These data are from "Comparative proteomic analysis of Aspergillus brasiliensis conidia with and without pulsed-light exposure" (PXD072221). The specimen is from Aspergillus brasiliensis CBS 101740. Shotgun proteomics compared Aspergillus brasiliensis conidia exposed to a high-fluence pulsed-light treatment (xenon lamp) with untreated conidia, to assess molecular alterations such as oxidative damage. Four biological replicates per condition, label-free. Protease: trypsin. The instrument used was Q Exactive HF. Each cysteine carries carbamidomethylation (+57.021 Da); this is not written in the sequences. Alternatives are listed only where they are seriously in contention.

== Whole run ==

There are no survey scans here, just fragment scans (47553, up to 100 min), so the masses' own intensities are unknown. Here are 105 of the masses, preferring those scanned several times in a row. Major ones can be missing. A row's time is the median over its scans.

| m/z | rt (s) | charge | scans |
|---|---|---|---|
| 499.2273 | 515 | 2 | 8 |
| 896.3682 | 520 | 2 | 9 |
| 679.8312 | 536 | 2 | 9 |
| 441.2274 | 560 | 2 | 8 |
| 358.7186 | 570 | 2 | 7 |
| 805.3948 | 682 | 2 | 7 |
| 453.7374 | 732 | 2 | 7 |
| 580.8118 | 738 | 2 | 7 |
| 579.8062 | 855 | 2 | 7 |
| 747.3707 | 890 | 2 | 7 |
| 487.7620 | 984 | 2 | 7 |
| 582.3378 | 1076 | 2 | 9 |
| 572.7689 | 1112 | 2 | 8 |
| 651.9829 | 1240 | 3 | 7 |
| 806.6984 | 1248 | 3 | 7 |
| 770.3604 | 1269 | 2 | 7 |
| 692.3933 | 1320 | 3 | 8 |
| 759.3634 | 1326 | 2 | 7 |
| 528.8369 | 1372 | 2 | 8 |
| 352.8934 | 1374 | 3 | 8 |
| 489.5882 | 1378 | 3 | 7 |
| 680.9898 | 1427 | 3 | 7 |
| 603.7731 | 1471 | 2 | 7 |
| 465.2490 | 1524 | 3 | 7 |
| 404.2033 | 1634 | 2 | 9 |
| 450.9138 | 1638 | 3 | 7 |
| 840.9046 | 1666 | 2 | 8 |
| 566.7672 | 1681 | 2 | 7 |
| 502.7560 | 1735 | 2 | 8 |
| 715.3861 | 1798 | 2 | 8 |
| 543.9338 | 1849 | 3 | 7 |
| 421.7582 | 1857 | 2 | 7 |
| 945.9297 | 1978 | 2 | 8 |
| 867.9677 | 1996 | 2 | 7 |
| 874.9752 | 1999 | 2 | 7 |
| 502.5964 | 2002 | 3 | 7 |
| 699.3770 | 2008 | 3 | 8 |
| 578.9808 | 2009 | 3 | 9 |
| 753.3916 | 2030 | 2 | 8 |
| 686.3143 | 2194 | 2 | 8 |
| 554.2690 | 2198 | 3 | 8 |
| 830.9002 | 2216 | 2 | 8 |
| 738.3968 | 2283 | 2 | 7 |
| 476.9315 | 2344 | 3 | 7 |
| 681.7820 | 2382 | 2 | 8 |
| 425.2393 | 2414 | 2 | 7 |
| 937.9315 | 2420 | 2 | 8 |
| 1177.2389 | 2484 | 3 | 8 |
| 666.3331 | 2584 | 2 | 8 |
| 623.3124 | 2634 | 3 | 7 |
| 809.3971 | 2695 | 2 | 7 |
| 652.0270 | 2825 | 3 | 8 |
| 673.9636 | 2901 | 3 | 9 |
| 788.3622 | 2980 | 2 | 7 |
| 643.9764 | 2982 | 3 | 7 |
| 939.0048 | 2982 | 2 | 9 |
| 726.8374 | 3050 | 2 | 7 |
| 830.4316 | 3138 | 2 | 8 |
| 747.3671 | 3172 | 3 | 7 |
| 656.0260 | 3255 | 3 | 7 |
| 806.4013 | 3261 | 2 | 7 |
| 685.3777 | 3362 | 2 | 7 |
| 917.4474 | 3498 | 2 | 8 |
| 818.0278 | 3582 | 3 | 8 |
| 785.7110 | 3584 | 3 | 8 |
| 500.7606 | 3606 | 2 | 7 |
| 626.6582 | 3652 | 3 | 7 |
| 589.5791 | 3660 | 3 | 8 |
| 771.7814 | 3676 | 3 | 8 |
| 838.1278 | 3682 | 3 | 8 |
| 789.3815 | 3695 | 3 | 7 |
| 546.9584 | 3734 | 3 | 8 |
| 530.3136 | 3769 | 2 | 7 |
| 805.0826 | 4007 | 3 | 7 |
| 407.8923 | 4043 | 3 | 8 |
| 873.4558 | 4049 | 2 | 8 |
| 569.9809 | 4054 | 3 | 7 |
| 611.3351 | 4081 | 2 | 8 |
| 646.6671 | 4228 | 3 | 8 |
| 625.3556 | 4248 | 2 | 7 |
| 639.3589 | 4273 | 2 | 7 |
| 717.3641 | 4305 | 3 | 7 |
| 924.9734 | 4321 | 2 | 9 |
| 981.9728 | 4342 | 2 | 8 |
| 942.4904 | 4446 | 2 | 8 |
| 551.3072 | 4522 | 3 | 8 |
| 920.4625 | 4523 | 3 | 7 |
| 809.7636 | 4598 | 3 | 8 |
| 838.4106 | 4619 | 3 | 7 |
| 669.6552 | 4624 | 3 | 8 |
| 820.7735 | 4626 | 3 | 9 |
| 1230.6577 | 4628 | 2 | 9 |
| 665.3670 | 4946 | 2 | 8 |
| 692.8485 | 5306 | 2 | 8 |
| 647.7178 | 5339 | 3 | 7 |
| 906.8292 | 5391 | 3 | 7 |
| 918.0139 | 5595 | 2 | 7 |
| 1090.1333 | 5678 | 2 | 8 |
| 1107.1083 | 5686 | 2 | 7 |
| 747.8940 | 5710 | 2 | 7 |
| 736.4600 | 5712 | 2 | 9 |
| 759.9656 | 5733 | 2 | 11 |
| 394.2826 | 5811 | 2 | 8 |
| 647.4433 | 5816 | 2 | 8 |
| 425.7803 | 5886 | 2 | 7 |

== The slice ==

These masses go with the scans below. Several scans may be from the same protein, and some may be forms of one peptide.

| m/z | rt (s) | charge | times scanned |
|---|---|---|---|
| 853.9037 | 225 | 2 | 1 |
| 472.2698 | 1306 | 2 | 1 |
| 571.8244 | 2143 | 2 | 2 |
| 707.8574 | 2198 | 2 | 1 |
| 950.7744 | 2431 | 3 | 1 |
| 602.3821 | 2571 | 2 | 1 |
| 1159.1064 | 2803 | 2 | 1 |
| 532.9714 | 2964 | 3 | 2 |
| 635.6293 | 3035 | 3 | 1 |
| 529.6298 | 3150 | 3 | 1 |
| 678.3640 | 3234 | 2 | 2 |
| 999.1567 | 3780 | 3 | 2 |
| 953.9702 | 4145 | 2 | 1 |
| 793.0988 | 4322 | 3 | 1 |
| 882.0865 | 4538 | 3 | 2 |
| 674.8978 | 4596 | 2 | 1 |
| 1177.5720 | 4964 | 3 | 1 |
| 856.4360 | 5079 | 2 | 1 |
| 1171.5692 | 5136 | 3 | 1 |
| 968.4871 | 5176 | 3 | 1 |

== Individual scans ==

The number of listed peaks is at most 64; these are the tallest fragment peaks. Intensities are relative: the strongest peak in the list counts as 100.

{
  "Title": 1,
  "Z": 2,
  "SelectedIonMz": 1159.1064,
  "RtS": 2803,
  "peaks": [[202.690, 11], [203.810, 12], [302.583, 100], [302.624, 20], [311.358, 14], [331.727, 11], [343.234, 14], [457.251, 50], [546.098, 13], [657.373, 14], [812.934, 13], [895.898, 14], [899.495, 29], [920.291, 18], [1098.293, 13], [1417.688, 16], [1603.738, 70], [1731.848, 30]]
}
Peaks accounted for: 457.251 y4; 657.373 y6; 899.495 y8; 1417.688 y13; 1603.738 y15; 1731.848 y16; 343.234 internal TIK
Top candidate: VTGITIKGENTTSDEISIPNAR isolated at M+1 (90%)
Protein: Uncharacterized protein (ASPBRDRAFT_193969, A0A1L9UUE7)

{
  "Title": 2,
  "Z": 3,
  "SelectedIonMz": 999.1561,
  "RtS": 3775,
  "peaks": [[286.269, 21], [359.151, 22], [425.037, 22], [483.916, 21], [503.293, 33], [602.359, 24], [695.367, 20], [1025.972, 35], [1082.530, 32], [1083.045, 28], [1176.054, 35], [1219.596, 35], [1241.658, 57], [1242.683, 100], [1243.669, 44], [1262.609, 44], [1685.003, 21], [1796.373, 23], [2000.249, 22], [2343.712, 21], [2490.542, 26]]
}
Peaks accounted for: no assignments
Top candidate: unknown

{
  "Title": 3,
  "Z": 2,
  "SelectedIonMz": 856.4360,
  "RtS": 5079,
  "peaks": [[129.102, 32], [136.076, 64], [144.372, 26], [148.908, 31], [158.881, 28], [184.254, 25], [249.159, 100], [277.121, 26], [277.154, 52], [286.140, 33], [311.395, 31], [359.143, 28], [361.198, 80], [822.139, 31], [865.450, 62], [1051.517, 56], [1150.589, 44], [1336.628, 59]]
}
Peaks accounted for: 361.198 y2; 865.450 y6; 1051.517 y8; 1150.589 y9; 1336.628 y11; 277.154 b2; 249.159 a2; 286.140 internal VDA; 136.076 imm. Y
Top candidate: YIVDAVADIYIDWR (90%)
Protein: Glutathione S-transferase (ASPBRDRAFT_126401, A0A1L9UJC9)

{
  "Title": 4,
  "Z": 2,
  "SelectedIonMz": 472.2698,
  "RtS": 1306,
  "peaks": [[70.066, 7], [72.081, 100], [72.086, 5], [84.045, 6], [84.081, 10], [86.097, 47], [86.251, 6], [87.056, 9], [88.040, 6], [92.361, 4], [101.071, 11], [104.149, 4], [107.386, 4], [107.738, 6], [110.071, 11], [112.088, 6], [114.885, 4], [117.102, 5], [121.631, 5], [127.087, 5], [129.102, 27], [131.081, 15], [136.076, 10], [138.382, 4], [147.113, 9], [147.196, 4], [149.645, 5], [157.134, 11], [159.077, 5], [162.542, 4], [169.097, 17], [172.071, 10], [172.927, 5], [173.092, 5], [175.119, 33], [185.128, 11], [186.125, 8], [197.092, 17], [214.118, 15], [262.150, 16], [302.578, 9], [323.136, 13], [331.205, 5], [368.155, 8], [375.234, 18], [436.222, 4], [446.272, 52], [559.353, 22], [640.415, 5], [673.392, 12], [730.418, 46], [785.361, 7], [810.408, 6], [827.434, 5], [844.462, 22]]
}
Peaks accounted for: 175.119 y1; 262.150 y2; 375.234 y3; 446.272 y4; 559.353 y5; 673.392 y6; 730.418 y7; 844.462 y8; 214.118 b2; 827.434 y8-NH3; 197.092 b2-NH3; 368.155 b4-NH3; 186.125 a2; 157.134 internal LA-CO; 172.071 internal NG; 185.128 internal LA; 72.081 imm. V; 86.097 imm. L/I; 87.056 imm. N; 112.088 imm. R-NH3
Top candidate: VNGNLALSR (99%)
Protein: Protein phosphatase 2C homolog 2 (ASPBRDRAFT_29204, A0A1L9UQQ7)

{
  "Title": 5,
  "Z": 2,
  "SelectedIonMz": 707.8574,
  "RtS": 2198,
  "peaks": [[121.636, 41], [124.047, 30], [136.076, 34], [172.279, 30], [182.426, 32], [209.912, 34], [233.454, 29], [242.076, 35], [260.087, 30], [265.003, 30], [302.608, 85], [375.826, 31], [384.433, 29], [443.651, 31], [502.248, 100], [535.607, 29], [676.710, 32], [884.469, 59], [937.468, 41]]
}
Peaks accounted for: 502.248 y4; 884.469 y8; 260.087 b3; 242.076 b3-H2O
Top candidate: DGSVTAPATIPEEK (60%)
Protein: Phosphatidate cytidylyltransferase (ASPBRDRAFT_195615, A0A1L9UMY5), if the peptide is right

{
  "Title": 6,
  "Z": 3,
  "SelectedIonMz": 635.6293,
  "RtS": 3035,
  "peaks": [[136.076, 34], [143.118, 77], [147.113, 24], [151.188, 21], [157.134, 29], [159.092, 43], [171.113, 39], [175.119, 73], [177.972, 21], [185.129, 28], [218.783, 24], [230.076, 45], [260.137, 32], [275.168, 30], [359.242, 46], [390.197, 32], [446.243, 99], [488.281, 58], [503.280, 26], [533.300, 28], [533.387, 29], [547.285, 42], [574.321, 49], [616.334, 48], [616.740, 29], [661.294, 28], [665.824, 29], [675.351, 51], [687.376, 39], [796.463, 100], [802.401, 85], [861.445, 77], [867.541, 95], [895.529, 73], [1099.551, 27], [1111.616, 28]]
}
Peaks accounted for: 147.113 y1; 275.168 y2; 390.197 y3; 503.280 y4; 574.321 y5; 861.445 y8; 230.076 b2
Top candidate: DNATTPEDSLDTAALDQK (90%)
Protein: Uncharacterized protein (ASPBRDRAFT_193969, A0A1L9UUE7)

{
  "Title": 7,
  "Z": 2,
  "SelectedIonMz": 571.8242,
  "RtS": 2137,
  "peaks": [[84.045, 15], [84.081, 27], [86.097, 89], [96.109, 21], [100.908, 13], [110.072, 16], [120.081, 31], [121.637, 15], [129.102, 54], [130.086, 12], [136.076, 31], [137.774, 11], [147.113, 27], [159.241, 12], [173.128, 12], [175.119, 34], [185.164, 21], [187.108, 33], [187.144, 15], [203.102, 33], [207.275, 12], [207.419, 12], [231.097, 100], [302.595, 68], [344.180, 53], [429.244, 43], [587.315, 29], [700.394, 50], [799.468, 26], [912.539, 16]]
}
Peaks accounted for: 147.113 y1; 429.244 y5; 587.315 y7; 700.394 y8; 799.468 y9; 912.539 y10; 231.097 b2; 344.180 b3; 129.102 y1-H2O; 130.086 y1-NH3; 187.108 y2-NH3; 203.102 a2; 84.045 imm. E-H2O; 84.081 imm. K-NH3; 86.097 imm. L/I
Top candidate: TELVIASPAGGK (99%)
Protein: D-lactate dehydratase (ASPBRDRAFT_55425, A0A1L9UKH0)

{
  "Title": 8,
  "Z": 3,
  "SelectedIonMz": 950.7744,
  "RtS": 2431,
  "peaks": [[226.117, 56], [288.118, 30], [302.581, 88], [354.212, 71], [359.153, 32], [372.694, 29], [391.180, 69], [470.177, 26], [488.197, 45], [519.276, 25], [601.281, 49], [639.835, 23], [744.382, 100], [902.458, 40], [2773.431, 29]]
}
Peaks accounted for: 391.180 y4; 519.276 y5; 744.382 y7; 372.694 y7^2; 902.458 y9; 288.118 b3; 359.153 b4; 488.197 b5; 601.281 b6; 226.117 internal PQ; 354.212 internal PQK
Top candidate: TDAAEISESPSTAEGSSGSALGTPQKPTSS (90%)
Protein: Protein phosphatase 2C homolog 2 (ASPBRDRAFT_29204, A0A1L9UQQ7)

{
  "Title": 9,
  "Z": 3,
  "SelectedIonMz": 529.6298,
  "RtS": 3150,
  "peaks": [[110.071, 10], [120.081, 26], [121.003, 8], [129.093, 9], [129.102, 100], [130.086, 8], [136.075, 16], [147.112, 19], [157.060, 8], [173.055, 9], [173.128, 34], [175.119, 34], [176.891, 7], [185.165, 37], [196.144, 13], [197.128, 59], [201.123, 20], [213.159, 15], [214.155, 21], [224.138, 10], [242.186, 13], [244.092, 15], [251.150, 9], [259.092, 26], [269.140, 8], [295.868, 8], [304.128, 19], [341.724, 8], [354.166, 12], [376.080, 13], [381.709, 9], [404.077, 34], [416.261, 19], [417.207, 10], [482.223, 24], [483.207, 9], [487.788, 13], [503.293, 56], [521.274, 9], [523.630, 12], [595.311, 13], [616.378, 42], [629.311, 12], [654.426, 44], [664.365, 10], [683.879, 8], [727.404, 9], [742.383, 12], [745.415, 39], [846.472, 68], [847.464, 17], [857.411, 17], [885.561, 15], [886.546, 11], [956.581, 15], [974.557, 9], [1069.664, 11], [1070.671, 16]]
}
Peaks accounted for: 175.119 y1; 416.261 y3; 503.293 y4; 616.378 y5; 745.415 y6; 846.472 y7; 974.557 y8; 487.788 y8^2; 727.404 y6-H2O; 664.365 y11-H2O^2; 224.138 b2-H2O; 354.166 b3-NH3; 482.223 b4-H2O; 483.207 b4-NH3; 595.311 b5-H2O; 214.155 a2; 523.630 prec-H2O^3
Top candidate: QLEELKTELSQLR (99%)
Protein: 60S ribosomal protein L35 (ASPBRDRAFT_29073, A0A1L9UQG0)

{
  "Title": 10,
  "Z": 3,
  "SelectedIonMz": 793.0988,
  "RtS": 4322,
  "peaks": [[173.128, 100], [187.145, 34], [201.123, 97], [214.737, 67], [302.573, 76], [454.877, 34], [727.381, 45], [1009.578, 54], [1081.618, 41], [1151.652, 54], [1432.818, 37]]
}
Peaks accounted for: 1009.578 y8; 1151.652 y10; 1432.818 y13; 201.123 b2; 173.128 a2
Top candidate: SILVDNTSDPALAASYPVFLRK (60%)
Protein: Homoserine dehydrogenase (ASPBRDRAFT_38465, A0A1L9UWJ4), if the peptide is right

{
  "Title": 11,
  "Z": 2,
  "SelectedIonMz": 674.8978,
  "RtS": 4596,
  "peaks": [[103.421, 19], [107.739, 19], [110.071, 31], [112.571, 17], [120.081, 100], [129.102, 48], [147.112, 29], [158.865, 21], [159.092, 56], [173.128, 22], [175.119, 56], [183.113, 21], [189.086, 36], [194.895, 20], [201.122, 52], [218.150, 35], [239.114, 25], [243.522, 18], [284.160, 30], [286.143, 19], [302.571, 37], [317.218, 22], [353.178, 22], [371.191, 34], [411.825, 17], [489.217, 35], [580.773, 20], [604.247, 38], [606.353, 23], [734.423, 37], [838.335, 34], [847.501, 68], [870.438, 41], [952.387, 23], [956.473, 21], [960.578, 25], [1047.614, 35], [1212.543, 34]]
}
Peaks accounted for: 147.112 y1; 218.150 y2; 317.218 y3; 606.353 y6; 734.423 y7; 847.501 y8; 960.578 y9; 1047.614 y10; 189.086 b2; 129.102 y1-H2O; 201.122 y2-NH3; 284.160 b3-H2O; 371.191 b4-H2O; 120.081 imm. F
Top candidate: TSLSLIQAFAVAK (99%)
Protein: D-lactate dehydratase (ASPBRDRAFT_55425, A0A1L9UKH0)

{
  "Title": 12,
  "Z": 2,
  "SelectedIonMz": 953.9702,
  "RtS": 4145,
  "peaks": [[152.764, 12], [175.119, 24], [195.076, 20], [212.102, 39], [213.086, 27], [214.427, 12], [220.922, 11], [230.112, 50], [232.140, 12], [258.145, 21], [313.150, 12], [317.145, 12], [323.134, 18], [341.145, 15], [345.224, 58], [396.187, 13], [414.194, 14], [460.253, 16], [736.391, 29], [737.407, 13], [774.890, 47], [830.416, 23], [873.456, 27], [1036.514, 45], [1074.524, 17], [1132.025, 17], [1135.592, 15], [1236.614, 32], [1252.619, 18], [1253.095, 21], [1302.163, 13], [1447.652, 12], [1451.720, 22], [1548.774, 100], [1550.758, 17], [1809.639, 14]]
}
Peaks accounted for: 175.119 y1; 232.140 y2; 345.224 y3; 460.253 y4; 736.391 y6; 873.456 y7; 1036.514 y8; 1135.592 y9; 1451.720 y12; 1548.774 y13; 774.890 y13^2; 830.416 y14-NH3^2; 213.086 b2-H2O; 341.145 b3-H2O; 212.102 internal TQ-H2O; 230.112 internal TQ; 313.150 internal QPS; 317.145 internal SQT; 414.194 internal TQPS
Top candidate: [Acetyl]-STQPSQTVYHYLDIGR (99%)
Protein: Glutathione S-transferase (ASPBRDRAFT_126401, A0A1L9UJC9)

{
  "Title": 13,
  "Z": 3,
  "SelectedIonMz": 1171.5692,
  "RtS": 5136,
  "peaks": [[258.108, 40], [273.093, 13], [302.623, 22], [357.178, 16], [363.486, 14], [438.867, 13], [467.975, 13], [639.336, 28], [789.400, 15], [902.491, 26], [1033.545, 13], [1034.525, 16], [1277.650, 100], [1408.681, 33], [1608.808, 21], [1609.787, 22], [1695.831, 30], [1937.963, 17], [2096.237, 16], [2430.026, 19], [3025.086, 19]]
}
Peaks accounted for: 789.400 y6; 902.491 y7; 1033.545 y8; 1277.650 y10; 639.336 y10^2; 1408.681 y11; 1608.808 y13; 1695.831 y14; 258.108 b3; 357.178 b4
Top candidate: GAEVTGFSNLEEDQVQLSSIMPFMLEDELKR (90%)
Protein: D-lactate dehydratase (ASPBRDRAFT_55425, A0A1L9UKH0)

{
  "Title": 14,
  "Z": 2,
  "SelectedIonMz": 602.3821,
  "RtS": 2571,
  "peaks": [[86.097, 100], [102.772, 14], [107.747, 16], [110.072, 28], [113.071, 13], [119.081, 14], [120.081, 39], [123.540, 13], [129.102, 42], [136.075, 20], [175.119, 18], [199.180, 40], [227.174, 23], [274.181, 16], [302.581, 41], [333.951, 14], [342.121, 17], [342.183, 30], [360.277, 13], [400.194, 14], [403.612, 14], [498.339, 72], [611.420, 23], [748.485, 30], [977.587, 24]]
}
Peaks accounted for: 175.119 y1; 498.339 y4; 611.420 y5; 748.485 y6; 977.587 y8; 227.174 b2; 199.180 a2; 86.097 imm. L/I; 110.072 imm. H
Top candidate: ILTQHIPILR (99%)
Protein: Glutathione S-transferase (ASPBRDRAFT_126401, A0A1L9UJC9)

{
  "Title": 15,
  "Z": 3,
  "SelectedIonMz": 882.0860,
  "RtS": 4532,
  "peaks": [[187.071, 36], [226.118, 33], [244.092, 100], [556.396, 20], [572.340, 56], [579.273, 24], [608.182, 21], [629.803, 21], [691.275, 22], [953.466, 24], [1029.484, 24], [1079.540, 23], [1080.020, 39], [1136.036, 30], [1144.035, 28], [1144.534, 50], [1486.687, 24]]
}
Peaks accounted for: 572.340 y5; 1144.035 y18^2; 187.071 b2; 244.092 b3; 953.466 y15-H2O^2; 226.118 internal PQ; 1144.534 y18^2 isotope
Top candidate: DAGIEFSEVRYPYDENWPQISK isolated at M+1 (50%) or DAGIEFSEVRYPYDEN[Deamidated]WPQISK (10%)
Protein: Glutathione S-transferase (ASPBRDRAFT_126401, A0A1L9UJC9), if the peptide is right

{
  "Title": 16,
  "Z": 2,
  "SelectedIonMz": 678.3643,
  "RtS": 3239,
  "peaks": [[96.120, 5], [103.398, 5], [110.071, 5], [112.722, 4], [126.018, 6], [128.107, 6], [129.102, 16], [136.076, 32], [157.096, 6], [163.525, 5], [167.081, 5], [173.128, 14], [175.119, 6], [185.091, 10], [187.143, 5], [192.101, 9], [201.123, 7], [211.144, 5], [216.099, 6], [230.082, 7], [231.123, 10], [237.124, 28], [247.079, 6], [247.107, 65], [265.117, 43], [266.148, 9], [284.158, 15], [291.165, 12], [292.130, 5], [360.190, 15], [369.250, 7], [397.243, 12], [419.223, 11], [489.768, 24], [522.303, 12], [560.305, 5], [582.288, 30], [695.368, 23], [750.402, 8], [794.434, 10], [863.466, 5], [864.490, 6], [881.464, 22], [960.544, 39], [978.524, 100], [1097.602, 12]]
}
Peaks accounted for: 291.165 y3; 419.223 y4; 582.288 y5; 695.368 y6; 794.434 y7; 881.464 y8; 978.524 y9; 489.768 y9^2; 265.117 b2; 129.102 y1-H2O; 863.466 y8-H2O; 247.107 b2-H2O; 360.190 b3-H2O; 237.124 a2; 157.096 internal PS-CO; 167.081 internal PS-H2O; 185.091 internal PS; 211.144 internal IP; 216.099 internal QS; 266.148 internal PSV-H2O; 284.158 internal PSV; 292.130 internal YQ; 397.243 internal IPSV; 560.305 internal PSVIY; 136.076 imm. Y
Top candidate: YTIPSVIYQSGK (99%)
Protein: Uncharacterized protein (ASPBRDRAFT_193969, A0A1L9UUE7)

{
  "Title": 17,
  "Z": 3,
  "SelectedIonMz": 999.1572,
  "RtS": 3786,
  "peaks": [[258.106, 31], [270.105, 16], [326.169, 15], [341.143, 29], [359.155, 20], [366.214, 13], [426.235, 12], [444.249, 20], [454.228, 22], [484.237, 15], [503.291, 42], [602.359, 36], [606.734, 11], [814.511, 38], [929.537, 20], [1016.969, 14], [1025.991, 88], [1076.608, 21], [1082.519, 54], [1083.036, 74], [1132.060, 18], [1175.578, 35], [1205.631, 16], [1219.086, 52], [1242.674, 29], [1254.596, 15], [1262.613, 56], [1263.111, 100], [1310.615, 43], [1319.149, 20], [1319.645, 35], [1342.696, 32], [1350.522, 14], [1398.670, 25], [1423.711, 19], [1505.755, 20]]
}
Peaks accounted for: no assignments
Top candidate: none found

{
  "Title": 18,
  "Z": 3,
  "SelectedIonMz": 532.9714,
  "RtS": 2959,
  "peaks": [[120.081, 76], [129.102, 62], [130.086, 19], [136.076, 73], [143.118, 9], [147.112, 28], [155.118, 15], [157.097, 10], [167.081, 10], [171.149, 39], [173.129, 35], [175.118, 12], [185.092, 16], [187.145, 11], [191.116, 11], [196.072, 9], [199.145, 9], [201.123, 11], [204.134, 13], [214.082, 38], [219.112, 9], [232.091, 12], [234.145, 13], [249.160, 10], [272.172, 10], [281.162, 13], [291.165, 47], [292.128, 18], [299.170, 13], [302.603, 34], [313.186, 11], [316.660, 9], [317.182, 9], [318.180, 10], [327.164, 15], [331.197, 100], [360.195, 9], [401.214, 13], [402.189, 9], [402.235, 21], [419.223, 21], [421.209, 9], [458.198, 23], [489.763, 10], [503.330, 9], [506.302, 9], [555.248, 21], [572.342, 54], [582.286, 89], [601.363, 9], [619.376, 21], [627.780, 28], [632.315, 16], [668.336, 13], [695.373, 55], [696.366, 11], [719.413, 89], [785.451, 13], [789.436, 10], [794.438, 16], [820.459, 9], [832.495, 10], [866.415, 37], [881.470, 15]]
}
Against scan 16, the neutral mass is about 241.18 Da heavier. Shared peaks include scan 16's y3, y4, y5, y6, y7, y8 and y9^2.
Peaks accounted for: 147.112 y1; 204.134 y2; 291.165 y3; 419.223 y4; 582.286 y5; 695.373 y6; 794.438 y7; 881.470 y8; 489.763 y9^2; 619.376 b5; 402.235 b7^2; 129.102 y1-H2O; 130.086 y1-NH3; 401.214 y4-H2O; 601.363 b5-H2O; 785.451 b7-H2O; 136.076 imm. Y
Top candidate: LKYTIPSVIYQSGK (99%)
Protein: Uncharacterized protein (ASPBRDRAFT_193969, A0A1L9UUE7)

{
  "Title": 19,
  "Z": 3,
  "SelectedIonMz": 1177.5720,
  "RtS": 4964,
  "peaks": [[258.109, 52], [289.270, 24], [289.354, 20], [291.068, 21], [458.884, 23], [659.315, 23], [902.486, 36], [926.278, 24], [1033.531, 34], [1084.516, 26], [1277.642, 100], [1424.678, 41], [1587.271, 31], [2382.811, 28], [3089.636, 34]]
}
Peaks accounted for: 902.486 y7; 1033.531 y8; 1277.642 y10; 1424.678 y11; 258.109 b3
Top candidate: GAEVTGFSNLEEDQVQLSSIM[Oxidation]PFMLEDELKR isolated at M+2 (55%)
Protein: D-lactate dehydratase (ASPBRDRAFT_55425, A0A1L9UKH0), if the peptide is right

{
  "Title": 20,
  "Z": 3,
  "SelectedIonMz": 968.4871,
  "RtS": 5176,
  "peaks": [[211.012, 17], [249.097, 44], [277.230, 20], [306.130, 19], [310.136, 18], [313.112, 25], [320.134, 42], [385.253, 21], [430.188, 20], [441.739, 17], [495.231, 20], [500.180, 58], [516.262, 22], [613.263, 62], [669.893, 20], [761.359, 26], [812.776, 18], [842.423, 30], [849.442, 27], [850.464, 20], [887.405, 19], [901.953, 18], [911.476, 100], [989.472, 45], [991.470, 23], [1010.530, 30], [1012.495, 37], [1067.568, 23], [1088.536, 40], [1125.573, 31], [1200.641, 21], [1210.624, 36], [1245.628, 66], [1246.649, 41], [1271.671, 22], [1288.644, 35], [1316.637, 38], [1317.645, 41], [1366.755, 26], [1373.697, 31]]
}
Peaks accounted for: 849.442 y8; 1012.495 y9; 1125.573 y10; 1288.644 y11; 430.188 b4; 313.112 b3-H2O
Top candidate: DNTVEATLPTGESVTVYLYGATVTSWK isolated at M+1 (60%)
Protein: Glucose-6-phosphate 1-epimerase (ASPBRDRAFT_55782, A0A1L9UHH0), if the peptide is right

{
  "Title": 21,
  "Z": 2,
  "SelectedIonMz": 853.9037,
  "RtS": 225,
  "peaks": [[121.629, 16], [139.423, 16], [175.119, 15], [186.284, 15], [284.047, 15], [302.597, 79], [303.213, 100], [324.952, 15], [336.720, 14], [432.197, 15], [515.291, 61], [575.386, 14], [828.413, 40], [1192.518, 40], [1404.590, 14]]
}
Peaks accounted for: 175.119 y1; 303.213 y2; 515.291 y4; 828.413 y7; 1192.518 b10; 1404.590 b12
Top candidate: YSEQNEKPTDPDKR (90%)
Protein: Protein phosphatase 2C homolog 2 (ASPBRDRAFT_29204, A0A1L9UQQ7)

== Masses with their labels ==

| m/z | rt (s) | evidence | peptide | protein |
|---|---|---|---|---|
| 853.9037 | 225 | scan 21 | YSEQNEKPTDPDKR | Protein phosphatase 2C homolog 2 (A0A1L9UQQ7) |
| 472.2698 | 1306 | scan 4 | VNGNLALSR | Protein phosphatase 2C homolog 2 (A0A1L9UQQ7) |
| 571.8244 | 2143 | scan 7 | TELVIASPAGGK | D-lactate dehydratase (A0A1L9UKH0) |
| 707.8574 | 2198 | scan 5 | DGSVTAPATIPEEK (uncertain) | Phosphatidate cytidylyltransferase (A0A1L9UMY5), if the peptide is right |
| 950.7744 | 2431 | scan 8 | TDAAEISESPSTAEGSSGSALGTPQKPTSS | Protein phosphatase 2C homolog 2 (A0A1L9UQQ7) |
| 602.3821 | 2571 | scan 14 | ILTQHIPILR | Glutathione S-transferase (A0A1L9UJC9) |
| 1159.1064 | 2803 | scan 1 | VTGITIKGENTTSDEISIPNAR isolated at M+1 | Uncharacterized protein (A0A1L9UUE7) |
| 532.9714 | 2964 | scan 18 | LKYTIPSVIYQSGK | Uncharacterized protein (A0A1L9UUE7) |
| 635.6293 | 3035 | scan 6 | DNATTPEDSLDTAALDQK | Uncharacterized protein (A0A1L9UUE7) |
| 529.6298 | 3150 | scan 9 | QLEELKTELSQLR | 60S ribosomal protein L35 (A0A1L9UQG0) |
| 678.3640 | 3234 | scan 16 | YTIPSVIYQSGK | Uncharacterized protein (A0A1L9UUE7) |
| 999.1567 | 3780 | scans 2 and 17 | unknown | - |
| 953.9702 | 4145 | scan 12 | [Acetyl]-STQPSQTVYHYLDIGR | Glutathione S-transferase (A0A1L9UJC9) |
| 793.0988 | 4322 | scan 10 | SILVDNTSDPALAASYPVFLRK (uncertain) | Homoserine dehydrogenase (A0A1L9UWJ4), if the peptide is right |
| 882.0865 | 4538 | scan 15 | DAGIEFSEVRYPYDENWPQISK isolated at M+1 (uncertain) | Glutathione S-transferase (A0A1L9UJC9), if the peptide is right |
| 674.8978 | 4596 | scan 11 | TSLSLIQAFAVAK | D-lactate dehydratase (A0A1L9UKH0) |
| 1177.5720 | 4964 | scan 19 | GAEVTGFSNLEEDQVQLSSIM[Oxidation]PFMLEDELKR isolated at M+2 (uncertain) | D-lactate dehydratase (A0A1L9UKH0), if the peptide is right |
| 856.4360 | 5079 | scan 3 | YIVDAVADIYIDWR | Glutathione S-transferase (A0A1L9UJC9) |
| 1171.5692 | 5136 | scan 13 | GAEVTGFSNLEEDQVQLSSIMPFMLEDELKR | D-lactate dehydratase (A0A1L9UKH0) |
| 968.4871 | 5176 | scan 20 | DNTVEATLPTGESVTVYLYGATVTSWK isolated at M+1 (uncertain) | Glucose-6-phosphate 1-epimerase (A0A1L9UHH0), if the peptide is right |

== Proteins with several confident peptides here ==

- Scans 1, 6, 16 and 18: 4 peptides of Uncharacterized protein (ASPBRDRAFT_193969, A0A1L9UUE7). These scans cover residues 1352-1369 and 1571-1606 of its 1728 residues.
- Scans 3, 12 and 14: 3 peptides of Glutathione S-transferase (ASPBRDRAFT_126401, A0A1L9UJC9). These scans cover residues 2-17, 73-82 and 100-113 of its 205 residues. Scan 15 may belong here too.
- Scans 4, 8 and 21: 3 peptides of Protein phosphatase 2C homolog 2 (ASPBRDRAFT_29204, A0A1L9UQQ7). These scans cover residues 22-35, 169-177 and 374-403 of its 403 residues.
- Scans 7, 11 and 13: 3 peptides of D-lactate dehydratase (ASPBRDRAFT_55425, A0A1L9UKH0). These scans cover residues 40-51, 115-127 and 154-184 of its 234 residues. Scan 19 may belong here too.